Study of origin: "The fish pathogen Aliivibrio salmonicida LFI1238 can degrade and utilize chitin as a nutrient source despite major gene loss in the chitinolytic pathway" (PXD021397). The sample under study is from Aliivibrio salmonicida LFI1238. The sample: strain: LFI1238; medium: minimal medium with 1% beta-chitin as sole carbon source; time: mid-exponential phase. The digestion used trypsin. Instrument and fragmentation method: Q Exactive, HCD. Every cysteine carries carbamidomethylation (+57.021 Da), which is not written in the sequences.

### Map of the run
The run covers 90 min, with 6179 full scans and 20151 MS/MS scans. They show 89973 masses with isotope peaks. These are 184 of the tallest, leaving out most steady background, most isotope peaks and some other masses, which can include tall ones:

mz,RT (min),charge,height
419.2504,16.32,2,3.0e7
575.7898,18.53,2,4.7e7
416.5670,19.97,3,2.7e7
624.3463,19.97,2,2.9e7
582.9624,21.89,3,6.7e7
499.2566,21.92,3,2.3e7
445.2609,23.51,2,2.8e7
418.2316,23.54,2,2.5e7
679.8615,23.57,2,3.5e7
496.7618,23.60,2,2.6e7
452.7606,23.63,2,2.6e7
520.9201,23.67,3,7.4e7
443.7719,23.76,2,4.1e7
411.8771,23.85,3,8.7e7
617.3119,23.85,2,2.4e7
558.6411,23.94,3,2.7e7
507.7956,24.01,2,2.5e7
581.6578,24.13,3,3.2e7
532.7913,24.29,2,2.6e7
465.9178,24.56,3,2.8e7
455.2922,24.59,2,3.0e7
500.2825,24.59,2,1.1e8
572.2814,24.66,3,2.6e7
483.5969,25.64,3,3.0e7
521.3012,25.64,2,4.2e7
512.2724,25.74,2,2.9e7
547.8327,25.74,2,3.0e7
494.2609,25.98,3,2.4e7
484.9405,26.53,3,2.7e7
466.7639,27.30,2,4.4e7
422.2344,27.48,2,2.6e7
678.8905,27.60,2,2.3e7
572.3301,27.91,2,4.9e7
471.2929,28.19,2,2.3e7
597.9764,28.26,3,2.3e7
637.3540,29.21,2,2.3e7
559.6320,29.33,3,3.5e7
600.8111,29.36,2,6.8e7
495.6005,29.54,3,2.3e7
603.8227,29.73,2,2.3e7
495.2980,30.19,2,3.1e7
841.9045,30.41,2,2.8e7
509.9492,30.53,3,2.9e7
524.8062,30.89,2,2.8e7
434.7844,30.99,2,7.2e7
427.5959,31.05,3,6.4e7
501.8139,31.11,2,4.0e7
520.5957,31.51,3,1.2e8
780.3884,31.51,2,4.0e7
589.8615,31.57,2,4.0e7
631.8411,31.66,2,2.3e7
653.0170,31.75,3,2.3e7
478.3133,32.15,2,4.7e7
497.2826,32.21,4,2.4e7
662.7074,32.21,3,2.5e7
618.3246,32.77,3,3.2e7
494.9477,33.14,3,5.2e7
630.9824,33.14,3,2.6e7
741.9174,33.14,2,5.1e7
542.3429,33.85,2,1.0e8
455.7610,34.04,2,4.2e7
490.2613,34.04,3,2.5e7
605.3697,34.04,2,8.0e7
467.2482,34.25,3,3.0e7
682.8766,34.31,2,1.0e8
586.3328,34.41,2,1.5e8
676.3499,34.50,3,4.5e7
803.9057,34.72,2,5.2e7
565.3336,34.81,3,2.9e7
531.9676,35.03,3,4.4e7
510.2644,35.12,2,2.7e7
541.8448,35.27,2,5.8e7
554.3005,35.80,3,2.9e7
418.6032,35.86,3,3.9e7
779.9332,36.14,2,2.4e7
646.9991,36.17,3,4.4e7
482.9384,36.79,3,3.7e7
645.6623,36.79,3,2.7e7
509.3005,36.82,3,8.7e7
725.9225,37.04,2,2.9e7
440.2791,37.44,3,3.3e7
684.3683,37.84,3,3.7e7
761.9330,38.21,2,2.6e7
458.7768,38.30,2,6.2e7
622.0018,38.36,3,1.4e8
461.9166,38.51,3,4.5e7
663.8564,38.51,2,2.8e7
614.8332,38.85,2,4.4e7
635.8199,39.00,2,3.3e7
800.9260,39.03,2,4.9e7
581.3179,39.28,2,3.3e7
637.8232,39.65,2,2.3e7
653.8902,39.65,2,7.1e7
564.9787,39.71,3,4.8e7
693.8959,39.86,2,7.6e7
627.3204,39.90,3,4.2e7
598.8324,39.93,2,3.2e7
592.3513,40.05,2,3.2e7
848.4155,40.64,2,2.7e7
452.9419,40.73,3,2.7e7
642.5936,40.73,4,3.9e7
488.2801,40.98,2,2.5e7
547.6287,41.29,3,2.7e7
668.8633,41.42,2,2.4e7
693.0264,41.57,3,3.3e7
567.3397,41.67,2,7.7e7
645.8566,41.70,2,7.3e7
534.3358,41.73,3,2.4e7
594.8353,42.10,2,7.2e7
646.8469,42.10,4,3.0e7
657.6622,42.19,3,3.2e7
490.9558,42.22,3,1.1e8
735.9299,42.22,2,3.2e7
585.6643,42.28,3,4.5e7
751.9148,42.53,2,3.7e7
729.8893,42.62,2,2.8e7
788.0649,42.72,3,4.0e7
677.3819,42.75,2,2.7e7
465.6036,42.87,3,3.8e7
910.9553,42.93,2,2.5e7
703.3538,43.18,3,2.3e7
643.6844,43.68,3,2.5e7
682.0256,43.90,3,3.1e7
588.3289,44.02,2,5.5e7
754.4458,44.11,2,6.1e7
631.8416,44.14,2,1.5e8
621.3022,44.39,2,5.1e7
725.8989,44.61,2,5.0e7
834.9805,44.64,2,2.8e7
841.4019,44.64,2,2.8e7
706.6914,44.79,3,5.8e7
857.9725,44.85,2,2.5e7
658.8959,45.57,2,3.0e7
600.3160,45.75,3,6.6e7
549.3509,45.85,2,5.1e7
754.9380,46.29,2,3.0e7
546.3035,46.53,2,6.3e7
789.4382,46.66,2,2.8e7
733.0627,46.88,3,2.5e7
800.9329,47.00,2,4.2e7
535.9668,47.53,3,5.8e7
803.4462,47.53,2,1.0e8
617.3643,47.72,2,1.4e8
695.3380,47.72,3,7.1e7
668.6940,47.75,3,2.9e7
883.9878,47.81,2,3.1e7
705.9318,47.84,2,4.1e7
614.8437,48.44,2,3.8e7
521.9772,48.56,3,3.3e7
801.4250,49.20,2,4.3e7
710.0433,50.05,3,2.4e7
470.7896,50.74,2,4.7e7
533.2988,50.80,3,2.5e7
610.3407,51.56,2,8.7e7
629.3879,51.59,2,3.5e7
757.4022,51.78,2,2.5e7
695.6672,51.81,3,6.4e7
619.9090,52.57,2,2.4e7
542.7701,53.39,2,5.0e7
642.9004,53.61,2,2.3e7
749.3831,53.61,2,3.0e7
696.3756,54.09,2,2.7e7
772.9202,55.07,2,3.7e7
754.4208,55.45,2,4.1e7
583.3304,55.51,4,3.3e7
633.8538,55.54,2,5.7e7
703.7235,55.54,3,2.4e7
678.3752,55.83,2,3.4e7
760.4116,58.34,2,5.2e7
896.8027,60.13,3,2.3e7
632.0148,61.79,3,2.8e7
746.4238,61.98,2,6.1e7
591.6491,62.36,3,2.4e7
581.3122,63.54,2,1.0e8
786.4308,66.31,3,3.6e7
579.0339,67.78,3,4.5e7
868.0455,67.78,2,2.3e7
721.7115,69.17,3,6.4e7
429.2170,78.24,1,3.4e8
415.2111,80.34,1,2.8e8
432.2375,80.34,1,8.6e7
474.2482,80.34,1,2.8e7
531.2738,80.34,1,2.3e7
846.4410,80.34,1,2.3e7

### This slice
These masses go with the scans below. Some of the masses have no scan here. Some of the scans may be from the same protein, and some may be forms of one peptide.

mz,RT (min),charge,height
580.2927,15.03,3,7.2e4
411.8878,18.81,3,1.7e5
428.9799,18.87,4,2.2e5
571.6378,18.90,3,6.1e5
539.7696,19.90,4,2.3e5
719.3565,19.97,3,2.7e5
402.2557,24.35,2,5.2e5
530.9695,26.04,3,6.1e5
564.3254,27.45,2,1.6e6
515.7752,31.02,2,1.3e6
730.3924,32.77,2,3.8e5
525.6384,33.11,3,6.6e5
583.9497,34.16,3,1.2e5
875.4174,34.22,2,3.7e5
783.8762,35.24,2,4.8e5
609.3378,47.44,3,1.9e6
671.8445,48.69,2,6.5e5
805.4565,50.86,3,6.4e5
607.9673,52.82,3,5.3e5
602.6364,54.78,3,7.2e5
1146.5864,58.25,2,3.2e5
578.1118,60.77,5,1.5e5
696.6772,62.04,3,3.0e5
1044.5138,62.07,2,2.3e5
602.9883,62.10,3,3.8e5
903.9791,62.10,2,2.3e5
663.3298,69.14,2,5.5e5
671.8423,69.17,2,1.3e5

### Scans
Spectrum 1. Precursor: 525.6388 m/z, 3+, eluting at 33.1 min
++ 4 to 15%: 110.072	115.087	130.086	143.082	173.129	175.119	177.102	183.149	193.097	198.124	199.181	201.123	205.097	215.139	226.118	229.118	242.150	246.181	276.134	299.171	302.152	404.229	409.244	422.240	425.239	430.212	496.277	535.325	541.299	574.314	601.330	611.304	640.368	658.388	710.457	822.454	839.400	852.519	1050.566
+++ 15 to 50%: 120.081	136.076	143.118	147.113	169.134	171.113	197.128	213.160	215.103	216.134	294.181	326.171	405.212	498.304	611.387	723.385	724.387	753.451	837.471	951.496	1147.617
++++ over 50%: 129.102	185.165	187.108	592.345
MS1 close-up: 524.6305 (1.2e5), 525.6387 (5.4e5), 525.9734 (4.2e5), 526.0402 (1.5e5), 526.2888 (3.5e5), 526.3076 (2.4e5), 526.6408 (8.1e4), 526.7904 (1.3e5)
Possible identities:
- LVSKPVEVMGIQFK, probability 99%
Source protein: Dihydroorotate dehydrogenase (quinone) (pyrD, B6ELD1)
Annotation: 120.081 [F immonium], 129.102 [y1-H2O], 130.086 [y1-NH3], 147.113 [y1], 185.165 [a2], 213.160 [b2], 294.181 [y2], 299.171 [GIQ internal], 302.152 [MGI internal], 326.171 [PVE internal], 404.229 [y3-H2O], 405.212 [y3-NH3], 422.240 [y3], 425.239 [PVEV internal], 430.212 [MGIQ internal], 535.325 [y4], 574.314 [y10^2], 592.345 [y5], 723.385 [y6], 753.451 [b7], 822.454 [y7], 852.519 [b8], 951.496 [y8], 1050.566 [y9], 1147.617 [y10]
Probable second peptide in the scan: DVIIDSYVK (2+), giving 215.103 [b2], 246.181 [y2], 409.244 [y3], 496.277 [y4], 611.304 [y5], 724.387 [y6], 837.471 [y7]

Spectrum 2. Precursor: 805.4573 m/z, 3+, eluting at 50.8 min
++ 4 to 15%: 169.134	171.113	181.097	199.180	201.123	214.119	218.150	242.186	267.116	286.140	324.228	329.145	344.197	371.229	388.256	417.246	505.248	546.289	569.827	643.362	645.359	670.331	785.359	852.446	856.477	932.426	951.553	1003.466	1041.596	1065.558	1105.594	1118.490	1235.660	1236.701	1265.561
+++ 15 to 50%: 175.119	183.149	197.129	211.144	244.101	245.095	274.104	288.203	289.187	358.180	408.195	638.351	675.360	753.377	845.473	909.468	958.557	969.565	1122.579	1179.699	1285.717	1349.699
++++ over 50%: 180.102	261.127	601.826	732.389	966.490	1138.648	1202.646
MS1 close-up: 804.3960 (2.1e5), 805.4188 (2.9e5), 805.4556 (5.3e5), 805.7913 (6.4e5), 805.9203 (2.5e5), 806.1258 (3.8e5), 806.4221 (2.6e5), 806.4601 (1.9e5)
Possible identities:
- LKELLGDSLPIIGVGGVDSYVAAK, probability 99%
Source protein: Dihydroorotate dehydrogenase (quinone) (pyrD, B6ELD1)
Annotation: 201.123 [y2-NH3], 214.119 [GVG internal], 218.150 [y2], 242.186 [b2], 286.140 [LGD internal], 289.187 [y3], 324.228 [LPI internal], 329.145 [GGVD internal], 371.229 [b3], 388.256 [y4], 638.351 [y6], 753.377 [y7], 852.446 [y8], 856.477 [b8], 909.468 [y9], 951.553 [b9-H2O], 966.490 [y10], 969.565 [b9], 1065.558 [y11], 1122.579 [y12], 1179.699 [b11], 1235.660 [y13]
Probable second peptide in the scan: IM(ox)FPM(ox)IISVEEIR (2+), giving 175.119 [y1], 261.127 [b2], 288.203 [y2], 408.195 [b3], 417.246 [y3], 505.248 [b4], 546.289 [y4], 645.359 [y5], 732.389 [y6], 845.473 [y7], 958.557 [y8], 1105.594 [y9], 1202.646 [y10]

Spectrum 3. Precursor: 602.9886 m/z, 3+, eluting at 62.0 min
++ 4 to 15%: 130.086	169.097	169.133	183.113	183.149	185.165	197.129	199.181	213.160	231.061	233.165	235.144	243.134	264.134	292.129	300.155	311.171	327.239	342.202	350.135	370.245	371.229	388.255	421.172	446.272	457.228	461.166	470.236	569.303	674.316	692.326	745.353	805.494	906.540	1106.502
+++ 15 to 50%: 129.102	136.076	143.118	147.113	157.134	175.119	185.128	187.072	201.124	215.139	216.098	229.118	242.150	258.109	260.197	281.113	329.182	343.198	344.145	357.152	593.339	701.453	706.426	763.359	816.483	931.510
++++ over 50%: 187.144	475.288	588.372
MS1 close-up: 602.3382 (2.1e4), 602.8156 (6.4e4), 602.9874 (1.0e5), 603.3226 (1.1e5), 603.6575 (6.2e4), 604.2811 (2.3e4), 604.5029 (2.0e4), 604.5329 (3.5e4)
Possible identities:
- TLQYGEALDDLLSQLK, probability 99%
Source protein: Dihydroorotate dehydrogenase (quinone) (pyrD, B6ELD1)
Annotation: 129.102 [y1-H2O], 130.086 [y1-NH3], 136.076 [Y immonium], 147.113 [y1], 157.134 [AL-CO internal], 183.113 [LS-H2O internal], 185.128 [AL internal], 187.072 [GE internal], 187.144 [a2], 197.129 [b2-H2O], 201.124 [LS internal], 215.139 [b2], 216.098 [SQ internal], 229.118 [LD internal], 231.061 [DD internal], 242.150 [LQ internal], 258.109 [GEA internal], 260.197 [y2], 264.134 [QY-CO internal], 292.129 [QY internal], 300.155 [ALD internal], 311.171 [LSQ-H2O internal], 329.182 [LSQ internal], 342.202 [DLL internal], 343.198 [b3], 344.145 [LDD internal], 350.135 [YGE internal], 370.245 [y3-H2O], 371.229 [y3-NH3], 388.255 [y3], 421.172 [YGEA internal], 457.228 [LDDL internal], 475.288 [y4], 569.303 [y15^3], 588.372 [y5], 674.316 [b6-H2O], 692.326 [b6], 701.453 [y6], 745.353 [b7-H2O], 763.359 [b7], 816.483 [y7], 931.510 [y8], 1106.502 [b10]

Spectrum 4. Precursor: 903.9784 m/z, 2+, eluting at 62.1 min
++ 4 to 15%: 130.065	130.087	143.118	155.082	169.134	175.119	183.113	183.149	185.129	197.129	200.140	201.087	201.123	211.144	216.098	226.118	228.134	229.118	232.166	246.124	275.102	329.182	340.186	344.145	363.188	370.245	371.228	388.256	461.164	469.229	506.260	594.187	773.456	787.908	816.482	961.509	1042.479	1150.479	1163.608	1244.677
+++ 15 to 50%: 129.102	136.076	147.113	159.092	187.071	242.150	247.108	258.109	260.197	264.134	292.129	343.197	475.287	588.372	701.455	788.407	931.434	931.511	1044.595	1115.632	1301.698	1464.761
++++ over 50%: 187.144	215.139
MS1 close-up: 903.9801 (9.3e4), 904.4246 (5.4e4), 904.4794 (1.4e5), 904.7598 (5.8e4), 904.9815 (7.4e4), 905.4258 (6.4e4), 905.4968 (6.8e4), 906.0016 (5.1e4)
Same neutral mass as scan 3, at another charge and at about the same time. Recurring here: scan 3's y1, y2, y3, y4, y5, y6, y7 and y8.
Possible identities:
- TLQYGEALDDLLSQLK, probability 99%
Source protein: Dihydroorotate dehydrogenase (quinone) (pyrD, B6ELD1)
Annotation: 129.102 [y1-H2O], 130.087 [y1-NH3], 136.076 [Y immonium], 147.113 [y1], 183.113 [LS-H2O internal], 185.129 [AL internal], 187.071 [GE internal], 187.144 [a2], 197.129 [b2-H2O], 201.087 [EA internal], 201.123 [LS internal], 215.139 [b2], 216.098 [SQ internal], 229.118 [LD internal], 242.150 [LQ internal], 258.109 [GEA internal], 260.197 [y2], 264.134 [QY-CO internal], 292.129 [QY internal], 329.182 [LSQ internal], 343.197 [b3], 344.145 [LDD internal], 370.245 [y3-H2O], 371.228 [y3-NH3], 388.256 [y3], 475.287 [y4], 506.260 [b4], 588.372 [y5], 701.455 [y6], 787.908 [y14-H2O^2], 788.407 [y14-NH3^2], 816.482 [y7], 931.511 [y8], 1044.595 [y9], 1115.632 [y10], 1244.677 [y11], 1301.698 [y12], 1464.761 [y13]

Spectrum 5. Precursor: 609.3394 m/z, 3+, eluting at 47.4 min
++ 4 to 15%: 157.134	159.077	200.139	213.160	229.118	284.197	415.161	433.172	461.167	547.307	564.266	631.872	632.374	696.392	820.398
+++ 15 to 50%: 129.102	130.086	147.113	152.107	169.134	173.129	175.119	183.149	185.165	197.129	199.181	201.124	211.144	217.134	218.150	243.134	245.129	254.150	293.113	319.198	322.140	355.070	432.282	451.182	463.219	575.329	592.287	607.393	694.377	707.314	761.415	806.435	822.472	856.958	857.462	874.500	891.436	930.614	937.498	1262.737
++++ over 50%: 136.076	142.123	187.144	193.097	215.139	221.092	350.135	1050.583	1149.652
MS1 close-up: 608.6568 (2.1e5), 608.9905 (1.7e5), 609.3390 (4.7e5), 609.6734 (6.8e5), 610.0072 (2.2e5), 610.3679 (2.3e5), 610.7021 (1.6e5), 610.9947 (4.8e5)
Possible identities:
- LTGYEIVLDKFDLTAK, probability 99%
Source protein: 2-isopropylmalate synthase (leuA, B6ELK0)
Annotation: 129.102 [y1-H2O], 130.086 [y1-NH3], 136.076 [Y immonium], 147.113 [y1], 159.077 [TG internal], 185.165 [IV-CO internal], 187.144 [a2], 193.097 [GY-CO internal], 197.129 [b2-H2O], 200.139 [y2-H2O], 201.124 [y2-NH3], 213.160 [IV internal], 215.139 [b2], 218.150 [y2], 221.092 [GY internal], 229.118 [LD internal], 243.134 [EI internal], 254.150 [b3-H2O], 293.113 [YE internal], 319.198 [y3], 322.140 [TGY internal], 350.135 [GYE internal], 432.282 [y4], 451.182 [TGYE internal], 463.219 [GYEI internal], 547.307 [y5], 564.266 [b5], 575.329 [y10^2], 631.872 [y11^2], 632.374 [y11^2 iso1], 694.377 [y6], 696.392 [y12^2], 806.435 [y14^2], 822.472 [y7], 856.958 [y15^2], 857.462 [y15^2 iso1], 937.498 [y8], 1050.583 [y9], 1149.652 [y10], 1262.737 [y11]
Probable second peptide in the scan: ILGLQDSPIAIDGTCVR (3+), giving 175.119 [y1], 284.197 [b3], 592.287 [y5], 707.314 [y6], 820.398 [y7], 891.436 [y8]

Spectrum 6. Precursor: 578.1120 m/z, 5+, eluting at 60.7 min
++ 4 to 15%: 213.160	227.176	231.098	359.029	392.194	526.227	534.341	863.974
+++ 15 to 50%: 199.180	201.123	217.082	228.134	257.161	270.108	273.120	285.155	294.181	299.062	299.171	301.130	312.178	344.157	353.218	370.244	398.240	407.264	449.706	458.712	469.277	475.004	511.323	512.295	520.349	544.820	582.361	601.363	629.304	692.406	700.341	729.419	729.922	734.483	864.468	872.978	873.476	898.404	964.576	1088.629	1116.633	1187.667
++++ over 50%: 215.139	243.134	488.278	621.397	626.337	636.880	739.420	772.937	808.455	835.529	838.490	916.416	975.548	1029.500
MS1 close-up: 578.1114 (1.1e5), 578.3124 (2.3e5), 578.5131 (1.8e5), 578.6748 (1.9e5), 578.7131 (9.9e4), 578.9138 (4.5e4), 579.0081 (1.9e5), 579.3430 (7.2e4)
Possible identities:
- YHGTGLATDIIEASGQALLHVINSIHR, probability 99%
Source protein: 2-isopropylmalate synthase (leuA, B6ELK0)
Annotation: 199.180 [II-CO internal], 201.123 [SI internal], 213.160 [VI internal], 215.139 [IE-CO internal], 217.082 [TD internal], 227.176 [II internal], 243.134 [IE internal], 273.120 [SGQ internal], 301.130 [b2], 312.178 [y2], 344.157 [ASGQ internal], 392.194 [b8-H2O^2], 449.706 [b9-H2O^2], 458.712 [b9^2], 488.278 [y8^2], 512.295 [y4], 544.820 [y9^2], 601.363 [y10^2], 626.337 [y5], 629.304 [b6], 636.880 [y11^2], 700.341 [b7], 729.419 [y13^2], 729.922 [y13^2 iso1], 739.420 [y6], 772.937 [y14^2], 808.455 [y15^2], 838.490 [y7], 863.974 [y16-H2O^2], 864.468 [y16-NH3^2], 872.978 [y16^2], 873.476 [y16^2 iso1], 898.404 [b9-H2O], 916.416 [b9], 975.548 [y8], 1029.500 [b10], 1088.629 [y9]
Probable second peptide in the scan: LGGAVLASTETLTLLFK (3+), giving 228.134 [b3], 294.181 [y2], 299.171 [b4], 398.240 [b5], 407.264 [y3], 511.323 [b6], 520.349 [y4], 582.361 [b7], 621.397 [y5], 734.483 [y6], 835.529 [y7], 964.576 [y8]

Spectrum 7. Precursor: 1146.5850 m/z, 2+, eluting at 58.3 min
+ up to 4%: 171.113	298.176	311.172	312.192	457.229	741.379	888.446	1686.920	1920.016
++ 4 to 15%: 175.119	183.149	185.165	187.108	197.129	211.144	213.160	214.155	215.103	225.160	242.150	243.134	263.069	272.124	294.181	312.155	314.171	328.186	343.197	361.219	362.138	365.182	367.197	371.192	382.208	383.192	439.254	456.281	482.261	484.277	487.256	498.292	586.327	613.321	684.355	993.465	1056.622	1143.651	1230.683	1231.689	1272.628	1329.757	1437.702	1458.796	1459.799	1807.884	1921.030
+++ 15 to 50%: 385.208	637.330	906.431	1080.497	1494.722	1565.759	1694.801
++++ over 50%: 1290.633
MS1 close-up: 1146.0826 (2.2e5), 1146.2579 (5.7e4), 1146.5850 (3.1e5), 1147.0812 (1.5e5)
Possible identities:
- LGVDVIEAGFPISSPGDFESVR selected as M+1, probability 99%
Source protein: 2-isopropylmalate synthase (leuA, B6ELK0)
Annotation: 171.113 [b2], 175.119 [y1], 183.149 [PI-CO internal], 185.165 [VI-CO internal], 187.108 [SV internal], 211.144 [PI internal], 213.160 [VI internal], 215.103 [VD internal], 243.134 [IE internal], 272.124 [GVD internal], 298.176 [PIS internal], 314.171 [VDV internal], 328.186 [DVI internal], 361.219 [y3], 367.197 [b4-H2O], 371.192 [GVDV internal], 385.208 [b4], 456.281 [a5], 457.229 [DVIE internal], 482.261 [PISSP internal], 484.277 [b5], 637.330 [y5], 906.431 [y8], 993.465 [y9], 1080.497 [y10], 1272.628 [y12-H2O], 1290.633 [y12], 1437.702 [y13], 1494.722 [y14], 1565.759 [y15], 1694.801 [y16], 1807.884 [y17]

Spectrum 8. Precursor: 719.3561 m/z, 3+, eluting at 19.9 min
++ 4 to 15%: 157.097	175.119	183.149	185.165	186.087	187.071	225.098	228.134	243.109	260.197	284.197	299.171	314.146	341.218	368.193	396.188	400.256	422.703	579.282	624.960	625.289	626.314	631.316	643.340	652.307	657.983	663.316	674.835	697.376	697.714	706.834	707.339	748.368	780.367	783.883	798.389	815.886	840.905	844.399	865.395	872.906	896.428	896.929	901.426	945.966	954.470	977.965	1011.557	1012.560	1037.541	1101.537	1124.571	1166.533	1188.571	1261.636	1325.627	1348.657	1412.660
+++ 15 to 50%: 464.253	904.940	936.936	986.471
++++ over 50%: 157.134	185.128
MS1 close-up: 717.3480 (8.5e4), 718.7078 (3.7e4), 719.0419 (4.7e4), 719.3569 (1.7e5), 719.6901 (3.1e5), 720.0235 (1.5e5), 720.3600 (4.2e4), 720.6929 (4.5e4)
Possible identities:
- AIVGANAFSHSSGIHQDGM(ox)LK, probability 99%
Source protein: 2-isopropylmalate synthase (leuA, B6ELK0)
Annotation: 157.097 [VG internal], 157.134 [a2], 185.128 [b2], 186.087 [AN internal], 225.098 [SH internal], 228.134 [VGA internal], 243.109 [GAN internal], 260.197 [y2], 284.197 [b3], 314.146 [GANA internal], 341.218 [b4], 400.256 [y4-CH4SO], 422.703 [y7^2], 464.253 [y4], 579.282 [y5], 624.960 [y18^3], 625.289 [y18^3 iso1], 631.316 [y12-CH4SO^2], 643.340 [y6-CH4SO], 657.983 [y19^3], 663.316 [y12^2], 674.835 [y13-CH4SO^2], 706.834 [y13^2], 707.339 [y6], 748.368 [y14-CH4SO^2], 780.367 [y14^2], 783.883 [y15-CH4SO^2], 815.886 [y15^2], 840.905 [y16-CH4SO^2], 844.399 [y7], 872.906 [y16^2], 904.940 [y18-CH4SO^2], 936.936 [y18^2], 954.470 [y19-CH4SO^2], 977.965 [y19-NH3^2], 986.471 [y19^2], 1037.541 [y10-CH4SO], 1101.537 [y10], 1124.571 [y11-CH4SO], 1188.571 [y11], 1261.636 [y12-CH4SO], 1325.627 [y12], 1348.657 [y13-CH4SO], 1412.660 [y13]

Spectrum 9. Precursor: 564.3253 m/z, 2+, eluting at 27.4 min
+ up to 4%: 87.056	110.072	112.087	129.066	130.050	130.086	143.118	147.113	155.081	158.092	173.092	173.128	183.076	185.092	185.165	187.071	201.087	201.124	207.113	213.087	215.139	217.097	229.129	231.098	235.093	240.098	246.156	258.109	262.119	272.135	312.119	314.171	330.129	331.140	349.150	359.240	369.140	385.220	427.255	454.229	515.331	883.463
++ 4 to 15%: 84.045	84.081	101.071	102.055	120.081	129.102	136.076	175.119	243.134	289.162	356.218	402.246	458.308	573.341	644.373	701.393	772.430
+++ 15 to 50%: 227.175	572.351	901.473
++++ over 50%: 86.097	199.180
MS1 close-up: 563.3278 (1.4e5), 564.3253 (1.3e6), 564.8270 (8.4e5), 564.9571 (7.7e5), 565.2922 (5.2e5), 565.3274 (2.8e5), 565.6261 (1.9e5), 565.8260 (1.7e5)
Possible identities:
- LIEAEGIINR, probability 99%
Source protein: Dihydroorotate dehydrogenase (quinone) (pyrD, B6ELD1)
Annotation: 84.045 [E-H2O immonium], 86.097 [L/I immonium], 87.056 [N immonium], 102.055 [E immonium], 112.087 [R-NH3 immonium], 158.092 [y1-NH3], 173.092 [EA-CO internal], 175.119 [y1], 183.076 [EA-H2O internal], 187.071 [EG internal], 199.180 [a2], 201.087 [EA internal], 215.139 [IE-CO internal], 227.175 [b2], 240.098 [AEG-H2O internal], 243.134 [IE internal], 258.109 [AEG internal], 272.135 [y2-NH3], 289.162 [y2], 312.119 [EAE-H2O internal], 314.171 [IEA internal], 330.129 [EAE internal], 356.218 [b3], 385.220 [y3-NH3], 402.246 [y3], 427.255 [b4], 515.331 [y4], 572.351 [y5], 701.393 [y6], 772.430 [y7], 883.463 [y8-H2O], 901.473 [y8]
Probable second peptide in the scan: FNSLTTEQQADVIAR (3+), giving 246.156 [y2], 262.119 [b2], 349.150 [b3], 359.240 [y3], 458.308 [y4], 644.373 [y6]

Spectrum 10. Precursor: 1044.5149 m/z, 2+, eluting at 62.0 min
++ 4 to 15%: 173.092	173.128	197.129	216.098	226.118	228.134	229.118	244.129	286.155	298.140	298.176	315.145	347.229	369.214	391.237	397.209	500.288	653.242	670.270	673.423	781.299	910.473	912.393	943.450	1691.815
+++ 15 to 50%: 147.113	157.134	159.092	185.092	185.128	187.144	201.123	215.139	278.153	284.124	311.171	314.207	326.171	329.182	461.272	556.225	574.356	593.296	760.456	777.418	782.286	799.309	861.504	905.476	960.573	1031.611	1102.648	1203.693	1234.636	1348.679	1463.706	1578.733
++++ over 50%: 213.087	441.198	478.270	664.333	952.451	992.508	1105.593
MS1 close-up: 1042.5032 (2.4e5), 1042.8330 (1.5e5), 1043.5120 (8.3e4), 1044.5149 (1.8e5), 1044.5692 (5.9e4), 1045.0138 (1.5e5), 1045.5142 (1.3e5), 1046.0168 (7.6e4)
Possible identities:
- IAPDLDDNELSQIADSLMK, probability 99%
Source protein: Dihydroorotate dehydrogenase (quinone) (pyrD, B6ELD1)
Annotation: 147.113 [y1], 157.134 [a2], 173.128 [LS-CO internal], 185.092 [PD-CO internal], 185.128 [b2], 201.123 [LS internal], 213.087 [PD internal], 216.098 [SQ internal], 229.118 [DL internal], 278.153 [y2], 284.124 [APD internal], 311.171 [LSQ-H2O internal], 326.171 [PDL internal], 329.182 [LSQ internal], 369.214 [a4], 391.237 [y3], 397.209 [b4], 441.198 [PDLD internal], 478.270 [y4], 556.225 [PDLDD internal], 593.296 [y5], 664.333 [y6], 670.270 [PDLDDN internal], 777.418 [y7], 905.476 [y8], 943.450 [y17-H2O^2], 952.451 [y17^2], 992.508 [y9], 1105.593 [y10], 1234.636 [y11], 1348.679 [y12], 1463.706 [y13], 1578.733 [y14], 1691.815 [y15]

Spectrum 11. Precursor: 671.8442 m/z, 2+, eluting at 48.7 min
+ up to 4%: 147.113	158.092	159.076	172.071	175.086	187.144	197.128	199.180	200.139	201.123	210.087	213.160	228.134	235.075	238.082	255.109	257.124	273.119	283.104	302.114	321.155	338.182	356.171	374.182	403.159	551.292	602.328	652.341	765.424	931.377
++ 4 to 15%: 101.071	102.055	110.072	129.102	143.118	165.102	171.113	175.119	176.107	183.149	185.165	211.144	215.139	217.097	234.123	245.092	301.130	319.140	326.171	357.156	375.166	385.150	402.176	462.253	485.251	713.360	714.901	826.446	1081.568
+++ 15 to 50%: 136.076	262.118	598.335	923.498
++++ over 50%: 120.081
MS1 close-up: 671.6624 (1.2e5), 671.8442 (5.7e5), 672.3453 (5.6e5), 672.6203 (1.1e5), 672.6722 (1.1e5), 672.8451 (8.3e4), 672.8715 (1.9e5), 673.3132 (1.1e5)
Possible identities:
- FNGTPLDIFYR, probability 99%
Source protein: Dihydroorotate dehydrogenase (quinone) (pyrD, B6ELD1)
Annotation: 120.081 [F immonium], 136.076 [Y immonium], 158.092 [y1-NH3], 159.076 [GT internal], 172.071 [NG internal], 175.119 [y1], 183.149 [PL-CO internal], 211.144 [PL internal], 234.123 [a2], 245.092 [b2-NH3], 255.109 [NGT-H2O internal], 262.118 [b2], 273.119 [NGT internal], 301.130 [b3-H2O], 302.114 [b3-NH3], 319.140 [b3], 321.155 [y2-NH3], 326.171 [PLD internal], 338.182 [y2], 402.176 [b4-H2O], 403.159 [b4-NH3], 462.253 [y7^2], 485.251 [y3], 598.335 [y4], 713.360 [y5], 826.446 [y6], 923.498 [y7], 1081.568 [y9]

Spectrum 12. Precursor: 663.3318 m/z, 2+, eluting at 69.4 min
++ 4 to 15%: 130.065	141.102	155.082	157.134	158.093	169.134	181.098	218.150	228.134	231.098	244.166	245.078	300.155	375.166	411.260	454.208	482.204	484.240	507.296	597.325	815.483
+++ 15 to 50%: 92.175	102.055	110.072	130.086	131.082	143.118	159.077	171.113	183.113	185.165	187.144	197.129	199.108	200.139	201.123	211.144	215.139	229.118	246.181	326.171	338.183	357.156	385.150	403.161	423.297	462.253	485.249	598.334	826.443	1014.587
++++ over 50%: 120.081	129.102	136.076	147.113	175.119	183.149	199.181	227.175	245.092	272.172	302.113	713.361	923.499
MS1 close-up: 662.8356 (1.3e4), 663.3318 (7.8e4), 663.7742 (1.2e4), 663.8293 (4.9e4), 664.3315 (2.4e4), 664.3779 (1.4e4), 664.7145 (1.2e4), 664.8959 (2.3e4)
Relative to scan 11, this peptide measures about 17.02 Da lighter. The peaks in common include scan 11's y1, y2, y3, y4, y5, y6, y7 and y7^2. Shifted by that mass: that scan's b2 to 245.092, b3 to 302.113.
Possible identities:
- FN(-nh3)GTPLDIFYR, probability 75%
Source protein: Dihydroorotate dehydrogenase (quinone) (pyrD, B6ELD1), if the peptide is right
Annotation: 120.081 [F immonium], 136.076 [Y immonium], 158.093 [y1-NH3], 175.119 [y1], 245.092 [b2], 302.113 [b3], 326.171 [PLD internal], 338.183 [y2], 375.166 [a4], 385.150 [b4-H2O], 403.161 [b4], 462.253 [y7^2], 482.204 [b5-H2O], 485.249 [y3], 598.334 [y4], 713.361 [y5], 826.443 [y6], 923.499 [y7]

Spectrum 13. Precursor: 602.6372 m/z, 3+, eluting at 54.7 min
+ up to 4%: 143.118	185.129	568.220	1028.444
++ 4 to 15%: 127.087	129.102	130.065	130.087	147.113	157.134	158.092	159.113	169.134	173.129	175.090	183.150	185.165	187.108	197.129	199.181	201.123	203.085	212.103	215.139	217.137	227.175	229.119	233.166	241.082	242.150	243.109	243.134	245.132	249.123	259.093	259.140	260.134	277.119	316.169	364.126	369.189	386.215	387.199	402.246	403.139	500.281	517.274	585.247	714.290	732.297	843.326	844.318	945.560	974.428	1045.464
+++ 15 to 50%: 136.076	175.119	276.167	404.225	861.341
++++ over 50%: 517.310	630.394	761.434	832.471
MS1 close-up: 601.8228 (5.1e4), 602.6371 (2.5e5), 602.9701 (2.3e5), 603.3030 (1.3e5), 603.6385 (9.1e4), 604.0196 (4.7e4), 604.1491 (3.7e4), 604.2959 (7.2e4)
Possible identities:
- AGNCSLEEIAMILQTR, probability 99%
Source protein: 2-isopropylmalate synthase (leuA, B6ELK0)
Annotation: 157.134 [IA-CO internal], 158.092 [y1-NH3], 173.129 [SL-CO internal], 175.090 [AM-CO internal], 175.119 [y1], 185.129 [IA internal], 199.181 [IL-CO internal], 201.123 [SL internal], 203.085 [AM internal], 215.139 [LE-CO internal], 217.137 [MI-CO internal], 227.175 [IL internal], 241.082 [EE-H2O internal], 242.150 [LQ internal], 243.109 [b3], 243.134 [LE internal], 245.132 [MI internal], 259.093 [EE internal], 259.140 [y2-NH3], 276.167 [y2], 316.169 [IAM internal], 386.215 [y3-H2O], 387.199 [y3-NH3], 403.139 [b4], 404.225 [y3], 500.281 [y4-NH3], 517.310 [y4], 585.247 [b6-H2O], 630.394 [y5], 714.290 [b7-H2O], 732.297 [b7], 761.434 [y6], 832.471 [y7], 843.326 [b8-H2O], 844.318 [b8-NH3], 861.341 [b8], 945.560 [y8], 974.428 [b9], 1028.444 [b10-NH3], 1045.464 [b10]

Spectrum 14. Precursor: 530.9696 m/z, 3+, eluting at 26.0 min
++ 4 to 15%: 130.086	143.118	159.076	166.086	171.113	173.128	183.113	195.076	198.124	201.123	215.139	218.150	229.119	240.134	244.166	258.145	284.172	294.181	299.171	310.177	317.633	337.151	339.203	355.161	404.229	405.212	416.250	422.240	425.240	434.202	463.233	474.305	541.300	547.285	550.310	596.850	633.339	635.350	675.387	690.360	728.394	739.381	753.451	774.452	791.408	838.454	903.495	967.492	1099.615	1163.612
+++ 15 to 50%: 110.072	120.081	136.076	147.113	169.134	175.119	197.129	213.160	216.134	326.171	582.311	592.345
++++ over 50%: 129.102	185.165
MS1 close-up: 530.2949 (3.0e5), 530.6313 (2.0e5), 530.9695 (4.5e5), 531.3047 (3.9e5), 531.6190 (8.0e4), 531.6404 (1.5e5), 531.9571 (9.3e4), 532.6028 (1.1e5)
Compared with scan 1, the neutral mass is about 15.99 Da heavier. The peaks in common include scan 1's b2, b7, y1, y2, y3 and y5. Shifted by that mass, divided by the ion's charge: scan 1's y6 to 739.381, y7 to 838.454, y8 to 967.492, y10 to 1163.612, y10^2 to 582.311.
Possible identities:
- LVSKPVEVM(ox)GIQFK, probability 99%
Source protein: Dihydroorotate dehydrogenase (quinone) (pyrD, B6ELD1)
Annotation: 120.081 [F immonium], 129.102 [y1-H2O], 130.086 [y1-NH3], 147.113 [y1], 185.165 [a2], 213.160 [b2], 294.181 [y2], 299.171 [GIQ internal], 326.171 [PVE internal], 404.229 [y3-H2O], 405.212 [y3-NH3], 422.240 [y3], 425.240 [PVEV internal], 550.310 [y10-CH4SO^2], 582.311 [y10^2], 592.345 [y5], 675.387 [y6-CH4SO], 739.381 [y6], 753.451 [b7], 774.452 [y7-CH4SO], 838.454 [y7], 903.495 [y8-CH4SO], 967.492 [y8], 1099.615 [y10-CH4SO], 1163.612 [y10]

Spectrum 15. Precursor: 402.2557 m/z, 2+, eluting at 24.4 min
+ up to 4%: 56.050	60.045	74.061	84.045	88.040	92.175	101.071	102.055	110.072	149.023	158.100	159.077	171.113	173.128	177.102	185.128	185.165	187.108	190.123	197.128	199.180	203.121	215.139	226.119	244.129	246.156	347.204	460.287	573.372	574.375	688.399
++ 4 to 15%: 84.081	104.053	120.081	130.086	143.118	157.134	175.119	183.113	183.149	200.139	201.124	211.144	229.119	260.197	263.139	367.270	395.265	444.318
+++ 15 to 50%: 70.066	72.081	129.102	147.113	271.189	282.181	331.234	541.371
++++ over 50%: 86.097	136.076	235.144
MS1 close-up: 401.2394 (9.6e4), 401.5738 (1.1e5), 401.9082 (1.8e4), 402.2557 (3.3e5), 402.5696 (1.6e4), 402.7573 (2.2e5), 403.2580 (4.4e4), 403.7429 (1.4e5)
Possible identities:
- YVPIALK, probability 99%
Source protein: Dihydroorotate dehydrogenase (quinone) (pyrD, B6ELD1)
Annotation: 70.066 [P immonium], 72.081 [V immonium], 84.081 [K-NH3 immonium], 86.097 [L/I immonium], 129.102 [y1-H2O], 130.086 [y1-NH3], 136.076 [Y immonium], 147.113 [y1], 157.134 [IA-CO internal], 183.149 [PI-CO internal], 185.128 [IA internal], 197.128 [VP internal], 211.144 [PI internal], 235.144 [a2], 260.197 [y2], 263.139 [b2], 271.189 [y5^2], 282.181 [PIA internal], 331.234 [y3], 395.265 [PIAL internal], 444.318 [y4], 541.371 [y5]
Probable second peptide in the scan: IDLIATR (2+), giving 175.119 [y1], 229.119 [b2], 347.204 [y3], 460.287 [y4], 573.372 [y5], 688.399 [y6]

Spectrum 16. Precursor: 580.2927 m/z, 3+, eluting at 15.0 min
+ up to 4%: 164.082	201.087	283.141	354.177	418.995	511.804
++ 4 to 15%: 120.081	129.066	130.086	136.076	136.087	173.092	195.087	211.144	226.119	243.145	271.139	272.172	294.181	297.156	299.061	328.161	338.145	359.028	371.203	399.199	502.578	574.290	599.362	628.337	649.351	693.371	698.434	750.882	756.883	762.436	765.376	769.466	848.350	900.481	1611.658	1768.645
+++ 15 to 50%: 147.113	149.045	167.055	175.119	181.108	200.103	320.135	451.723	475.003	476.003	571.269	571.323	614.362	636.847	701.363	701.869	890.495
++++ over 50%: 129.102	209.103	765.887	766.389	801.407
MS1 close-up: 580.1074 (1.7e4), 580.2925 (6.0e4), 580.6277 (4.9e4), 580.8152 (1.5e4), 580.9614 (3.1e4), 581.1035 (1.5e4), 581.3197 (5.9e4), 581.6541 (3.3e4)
Possible identities:
- HAEEMGGLSGRPIQTR, probability 90%
Source protein: Dihydroorotate dehydrogenase (quinone) (pyrD, B6ELD1)
Annotation: 173.092 [AE-CO internal], 175.119 [y1], 181.108 [a2], 201.087 [AE internal], 209.103 [b2], 211.144 [PI internal], 320.135 [b3-H2O], 338.145 [b3], 571.323 [y11^2], 574.290 [precursor-H2O^3], 614.362 [y5], 628.337 [y12-NH3^2], 636.847 [y12^2], 701.363 [y13^2], 701.869 [y13^2 iso1], 756.883 [y14-H2O^2], 765.887 [y14^2], 766.389 [y14^2 iso1], 801.407 [y15^2]
Probable second peptide in the scan: AGAAGAISGSATVK (2+), giving 129.066 [b2], 147.113 [y1], 200.103 [b3], 271.139 [b4], 328.161 [b5], 399.199 [b6], 649.351 [y7], 762.436 [y8], 890.495 [y10]

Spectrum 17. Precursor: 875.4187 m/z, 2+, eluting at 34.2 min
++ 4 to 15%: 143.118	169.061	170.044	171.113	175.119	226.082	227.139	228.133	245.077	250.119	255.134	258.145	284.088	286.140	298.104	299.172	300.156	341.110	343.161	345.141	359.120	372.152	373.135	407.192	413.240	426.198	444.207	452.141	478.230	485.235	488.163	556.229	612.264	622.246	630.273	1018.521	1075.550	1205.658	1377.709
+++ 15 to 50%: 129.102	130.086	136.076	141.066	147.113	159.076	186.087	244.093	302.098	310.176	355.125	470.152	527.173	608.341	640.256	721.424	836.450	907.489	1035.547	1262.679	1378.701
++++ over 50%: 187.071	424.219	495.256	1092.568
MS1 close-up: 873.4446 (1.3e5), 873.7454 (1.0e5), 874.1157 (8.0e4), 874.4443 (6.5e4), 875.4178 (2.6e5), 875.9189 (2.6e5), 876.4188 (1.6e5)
Possible identities:
- GEGEDGLGQADIIANYK, probability 99%
Source protein: 2-isopropylmalate synthase (leuA, B6ELK0)
Annotation: 129.102 [y1-H2O], 130.086 [y1-NH3], 136.076 [Y immonium], 143.118 [GL-CO internal], 147.113 [y1], 159.076 [a2], 169.061 [b2-H2O], 171.113 [GL internal], 186.087 [GQ internal], 187.071 [b2], 226.082 [b3-H2O], 228.133 [GLG internal], 244.093 [b3], 245.077 [ED internal], 284.088 [GED-H2O internal], 286.140 [DGL internal], 299.172 [LGQ internal], 300.156 [ADI internal], 302.098 [GED internal], 310.176 [y2], 343.161 [DGLG internal], 345.141 [a4], 355.125 [b4-H2O], 359.120 [GEDG internal], 372.152 [GQAD internal], 373.135 [b4], 407.192 [y3-NH3], 413.240 [ADII internal], 424.219 [y3], 470.152 [b5-H2O], 478.230 [y4-NH3], 488.163 [b5], 495.256 [y4], 527.173 [b6-H2O], 608.341 [y5], 640.256 [b7-H2O], 721.424 [y6], 836.450 [y7], 907.489 [y8], 1018.521 [y9-NH3], 1035.547 [y9], 1075.550 [y10-NH3], 1092.568 [y10], 1205.658 [y11], 1262.679 [y12], 1377.709 [y13], 1378.701 [y13 iso1]

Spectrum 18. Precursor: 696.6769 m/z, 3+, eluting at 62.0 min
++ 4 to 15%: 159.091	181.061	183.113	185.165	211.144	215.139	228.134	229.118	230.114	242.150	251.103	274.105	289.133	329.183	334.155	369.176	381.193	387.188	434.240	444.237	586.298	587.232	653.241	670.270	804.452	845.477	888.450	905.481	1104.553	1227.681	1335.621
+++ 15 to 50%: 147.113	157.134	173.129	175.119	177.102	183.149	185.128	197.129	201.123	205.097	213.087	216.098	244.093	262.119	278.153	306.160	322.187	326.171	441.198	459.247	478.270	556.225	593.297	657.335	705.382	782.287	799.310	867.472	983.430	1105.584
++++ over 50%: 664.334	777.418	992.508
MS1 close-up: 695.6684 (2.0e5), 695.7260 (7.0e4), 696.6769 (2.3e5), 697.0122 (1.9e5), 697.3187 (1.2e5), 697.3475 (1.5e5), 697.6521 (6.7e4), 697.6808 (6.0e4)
Same neutral mass as scan 10, in a different charge state and at about the same time. The peaks in common include scan 10's y2, y4, y5, y6, y7, y8, y9 and y10.
Possible identities:
- IAPDLDDNELSQIADSLMK, probability 99%
Source protein: Dihydroorotate dehydrogenase (quinone) (pyrD, B6ELD1)
Annotation: 147.113 [y1], 157.134 [a2], 185.128 [b2], 274.105 [ADS internal], 278.153 [y2], 326.171 [PDL internal], 329.183 [LSQ internal], 387.188 [IADS internal], 441.198 [PDLD internal], 444.237 [y8-H2O^2], 478.270 [y4], 556.225 [PDLDD internal], 593.297 [y5], 664.334 [y6], 670.270 [PDLDDN internal], 777.418 [y7], 888.450 [y8-NH3], 905.481 [y8], 983.430 [b9], 992.508 [y9], 1105.584 [y10]
Probable second peptide in the scan: GFGFITQDNGGADVFVHFR (3+), giving 175.119 [y1], 205.097 [b2], 262.119 [b3], 322.187 [y2], 459.247 [y3], 705.382 [y5], 804.452 [y6], 1104.553 [y10]

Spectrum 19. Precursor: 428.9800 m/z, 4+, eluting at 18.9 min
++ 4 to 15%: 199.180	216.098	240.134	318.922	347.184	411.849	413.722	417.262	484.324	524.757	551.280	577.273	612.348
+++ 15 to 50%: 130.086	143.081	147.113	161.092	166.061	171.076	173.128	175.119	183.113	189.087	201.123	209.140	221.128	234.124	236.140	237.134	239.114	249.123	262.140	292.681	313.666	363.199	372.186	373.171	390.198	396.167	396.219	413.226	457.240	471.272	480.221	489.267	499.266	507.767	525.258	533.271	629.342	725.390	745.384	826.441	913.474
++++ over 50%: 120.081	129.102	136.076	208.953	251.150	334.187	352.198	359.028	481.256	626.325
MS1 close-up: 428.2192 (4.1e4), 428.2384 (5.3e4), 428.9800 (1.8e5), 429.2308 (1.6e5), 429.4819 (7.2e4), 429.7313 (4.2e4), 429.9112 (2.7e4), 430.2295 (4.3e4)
Possible identities:
- IHTFISTSTVHVQDK, probability 99%
Source protein: 2-isopropylmalate synthase (leuA, B6ELK0)
Annotation: 120.081 [F immonium], 129.102 [y1-H2O], 130.086 [y1-NH3], 147.113 [y1], 161.092 [ST-CO internal], 171.076 [ST-H2O internal], 173.128 [IS-CO internal], 183.113 [IS-H2O internal], 189.087 [ST internal], 201.123 [IS internal], 209.140 [VH-CO internal], 221.128 [TF-CO internal], 237.134 [VH internal], 239.114 [HT internal], 249.123 [TF internal], 251.150 [b2], 262.140 [y2], 313.666 [y5^2], 334.187 [b3-H2O], 352.198 [b3], 363.199 [y6^2], 372.186 [y3-H2O], 373.171 [y3-NH3], 390.198 [y3], 413.722 [y7^2], 457.240 [y8^2], 471.272 [a4], 480.221 [HVQD internal], 481.256 [b4-H2O], 489.267 [y4], 499.266 [b4], 507.767 [y9^2], 551.280 [y10^2], 612.348 [b5], 626.325 [y5], 725.390 [y6], 826.441 [y7], 913.474 [y8]

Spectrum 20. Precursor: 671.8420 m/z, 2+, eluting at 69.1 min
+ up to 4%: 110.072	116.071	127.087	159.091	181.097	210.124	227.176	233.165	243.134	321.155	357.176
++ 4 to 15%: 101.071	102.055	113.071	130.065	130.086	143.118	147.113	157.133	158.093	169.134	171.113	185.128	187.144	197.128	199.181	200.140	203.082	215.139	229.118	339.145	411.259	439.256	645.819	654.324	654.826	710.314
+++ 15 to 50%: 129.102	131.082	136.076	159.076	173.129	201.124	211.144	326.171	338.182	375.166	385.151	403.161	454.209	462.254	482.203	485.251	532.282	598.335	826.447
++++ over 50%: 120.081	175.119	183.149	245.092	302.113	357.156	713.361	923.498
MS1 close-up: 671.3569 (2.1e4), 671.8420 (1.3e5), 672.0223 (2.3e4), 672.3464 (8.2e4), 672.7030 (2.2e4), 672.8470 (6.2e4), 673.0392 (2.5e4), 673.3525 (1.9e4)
The same precursor as scan 11, but 20 min later. Shared peaks include scan 11's y1, y2, y3, y4, y5, y6, y7 and y7^2.
Possible identities:
- FNGTPLDIFYR, probability 99%
Source protein: Dihydroorotate dehydrogenase (quinone) (pyrD, B6ELD1)
Annotation: 120.081 [F immonium], 131.082 [GT-CO internal], 136.076 [Y immonium], 158.093 [y1-NH3], 159.076 [GT internal], 175.119 [y1], 183.149 [PL-CO internal], 201.124 [LD-CO internal], 211.144 [PL internal], 229.118 [LD internal], 245.092 [b2-NH3], 302.113 [b3-NH3], 321.155 [y2-NH3], 326.171 [PLD internal], 338.182 [y2], 403.161 [b4-NH3], 439.256 [PLDI internal], 462.254 [y7^2], 485.251 [y3], 532.282 [y9-H2O^2], 598.335 [y4], 713.361 [y5], 826.447 [y6], 923.498 [y7]

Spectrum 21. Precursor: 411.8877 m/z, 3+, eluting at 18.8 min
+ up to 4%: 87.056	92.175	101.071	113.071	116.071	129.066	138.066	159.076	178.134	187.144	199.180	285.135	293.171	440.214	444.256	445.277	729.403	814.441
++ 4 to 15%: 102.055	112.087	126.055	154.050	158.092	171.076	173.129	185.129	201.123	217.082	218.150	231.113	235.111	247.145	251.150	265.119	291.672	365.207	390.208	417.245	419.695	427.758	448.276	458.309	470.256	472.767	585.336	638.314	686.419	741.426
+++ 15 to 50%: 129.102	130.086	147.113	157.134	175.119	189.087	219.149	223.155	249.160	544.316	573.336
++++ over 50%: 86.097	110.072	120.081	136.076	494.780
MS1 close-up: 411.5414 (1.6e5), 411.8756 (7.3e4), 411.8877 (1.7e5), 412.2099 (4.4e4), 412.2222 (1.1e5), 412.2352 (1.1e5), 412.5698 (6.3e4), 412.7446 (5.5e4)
Possible identities:
- SEYLGVHTSLK, probability 99%
Source protein: 2-isopropylmalate synthase (leuA, B6ELK0)
Annotation: 86.097 [L/I immonium], 102.055 [E immonium], 110.072 [H immonium], 129.102 [y1-H2O], 130.086 [y1-NH3], 136.076 [Y immonium], 147.113 [y1], 189.087 [a2], 217.082 [b2], 293.171 [y5^2], 427.758 [y8^2], 448.276 [y4], 585.336 [y5], 741.426 [y7]

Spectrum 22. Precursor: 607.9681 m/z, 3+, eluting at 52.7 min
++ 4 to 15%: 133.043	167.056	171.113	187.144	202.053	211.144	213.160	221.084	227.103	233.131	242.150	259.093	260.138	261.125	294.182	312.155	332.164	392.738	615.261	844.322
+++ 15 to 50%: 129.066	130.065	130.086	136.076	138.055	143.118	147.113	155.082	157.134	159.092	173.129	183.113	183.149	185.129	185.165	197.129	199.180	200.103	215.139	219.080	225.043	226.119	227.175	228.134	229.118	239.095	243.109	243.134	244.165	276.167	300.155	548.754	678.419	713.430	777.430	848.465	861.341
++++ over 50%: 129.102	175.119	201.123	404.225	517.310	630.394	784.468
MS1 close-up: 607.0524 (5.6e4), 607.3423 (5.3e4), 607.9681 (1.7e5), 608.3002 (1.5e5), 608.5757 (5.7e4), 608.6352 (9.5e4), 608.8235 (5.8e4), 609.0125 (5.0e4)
Against scan 13, this peptide measures about 15.99 Da heavier. The peaks in common include that scan's b3, b8, y1, y2, y3, y4 and y5. Moved by the same mass: scan 13's y6 to 777.430, y7 to 848.465.
Possible identities:
- AGNCSLEEIAM(ox)ILQTR, probability 99%
Source protein: 2-isopropylmalate synthase (leuA, B6ELK0)
Annotation: 129.066 [b2], 133.043 [C(cam) immonium], 175.119 [y1], 243.109 [b3], 276.167 [y2], 332.164 [IAM(ox) internal], 404.225 [y3], 517.310 [y4], 630.394 [y5], 713.430 [y6-CH4SO], 777.430 [y6], 784.468 [y7-CH4SO], 844.322 [b8-NH3], 848.465 [y7], 861.341 [b8]

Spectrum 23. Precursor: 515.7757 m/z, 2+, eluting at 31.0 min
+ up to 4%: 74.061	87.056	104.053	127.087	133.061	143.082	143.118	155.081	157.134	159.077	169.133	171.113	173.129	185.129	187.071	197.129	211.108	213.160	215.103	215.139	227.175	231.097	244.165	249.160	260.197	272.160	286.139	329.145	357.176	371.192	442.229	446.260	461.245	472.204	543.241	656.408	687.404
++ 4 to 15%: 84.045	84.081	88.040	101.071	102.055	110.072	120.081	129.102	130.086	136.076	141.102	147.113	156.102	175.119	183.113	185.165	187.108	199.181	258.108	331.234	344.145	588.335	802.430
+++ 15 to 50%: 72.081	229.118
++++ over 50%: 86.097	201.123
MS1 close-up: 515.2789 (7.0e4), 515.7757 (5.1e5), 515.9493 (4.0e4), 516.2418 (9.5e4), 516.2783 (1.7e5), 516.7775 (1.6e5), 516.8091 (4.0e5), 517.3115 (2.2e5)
Possible identities:
- DIDVAADALK, probability 99%
Source protein: 2-isopropylmalate synthase (leuA, B6ELK0)
Annotation: 72.081 [V immonium], 84.081 [K-NH3 immonium], 86.097 [L/I immonium], 88.040 [a1], 129.102 [y1-H2O], 130.086 [y1-NH3], 143.082 [AA internal], 143.118 [VA-CO internal], 147.113 [y1], 157.134 [AL-CO internal], 159.077 [AD-CO internal], 171.113 [VA internal], 185.129 [AL internal], 187.071 [AD internal], 187.108 [DV-CO internal], 201.123 [a2], 211.108 [b2-H2O], 215.103 [DV internal], 229.118 [b2], 258.108 [AAD internal], 260.197 [y2], 286.139 [DVA internal], 329.145 [AADA internal], 331.234 [y3], 344.145 [b3], 357.176 [DVAA internal], 371.192 [ADAL internal], 446.260 [y4], 588.335 [y6], 687.404 [y7], 802.430 [y8]

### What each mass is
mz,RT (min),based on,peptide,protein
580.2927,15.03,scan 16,HAEEMGGLSGRPIQTR,pyrD
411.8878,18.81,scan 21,SEYLGVHTSLK,leuA
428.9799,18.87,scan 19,IHTFISTSTVHVQDK,leuA
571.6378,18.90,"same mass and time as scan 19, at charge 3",IHTFISTSTVHVQDK,leuA
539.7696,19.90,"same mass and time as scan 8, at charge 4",AIVGANAFSHSSGIHQDGM(ox)LK,leuA
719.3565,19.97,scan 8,AIVGANAFSHSSGIHQDGM(ox)LK,leuA
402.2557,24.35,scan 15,YVPIALK,pyrD
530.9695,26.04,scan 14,LVSKPVEVM(ox)GIQFK,pyrD
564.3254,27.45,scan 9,LIEAEGIINR,pyrD
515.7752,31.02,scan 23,DIDVAADALK,leuA
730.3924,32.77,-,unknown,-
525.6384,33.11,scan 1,LVSKPVEVMGIQFK,pyrD
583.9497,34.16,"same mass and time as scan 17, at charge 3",GEGEDGLGQADIIANYK,leuA
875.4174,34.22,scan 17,GEGEDGLGQADIIANYK,leuA
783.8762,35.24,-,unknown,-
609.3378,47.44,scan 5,LTGYEIVLDKFDLTAK,leuA
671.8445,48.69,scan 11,FNGTPLDIFYR,pyrD
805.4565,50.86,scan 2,LKELLGDSLPIIGVGGVDSYVAAK,pyrD
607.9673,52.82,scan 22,AGNCSLEEIAM(ox)ILQTR,leuA
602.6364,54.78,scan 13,AGNCSLEEIAMILQTR,leuA
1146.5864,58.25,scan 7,LGVDVIEAGFPISSPGDFESVR selected as M+1,leuA
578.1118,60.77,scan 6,YHGTGLATDIIEASGQALLHVINSIHR,leuA
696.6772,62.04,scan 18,IAPDLDDNELSQIADSLMK,pyrD
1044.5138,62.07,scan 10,IAPDLDDNELSQIADSLMK,pyrD
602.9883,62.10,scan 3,TLQYGEALDDLLSQLK,pyrD
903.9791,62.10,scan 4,TLQYGEALDDLLSQLK,pyrD
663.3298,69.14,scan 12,FN(-nh3)GTPLDIFYR (uncertain),"pyrD, if the peptide is right"
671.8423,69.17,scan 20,FNGTPLDIFYR,pyrD

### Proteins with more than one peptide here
- Scans 1, 2, 3, 4, 9, 10, 11, 14, 15, 16, 18 and 20: 8 peptides of Dihydroorotate dehydrogenase (quinone) (pyrD, B6ELD1). These scans cover residues 29-39, 42-55, 103-112, 183-198, 211-236, 259-274 and 282-305 of its 336 residues. Scan 12 may belong here too.
- Scans 5, 6, 7, 8, 13, 17, 19, 21, 22 and 23: 9 peptides of 2-isopropylmalate synthase (leuA, B6ELK0). These scans cover residues 38-59, 80-89, 96-110, 236-262, 286-306, 438-470 and 474-500 of its 515 residues.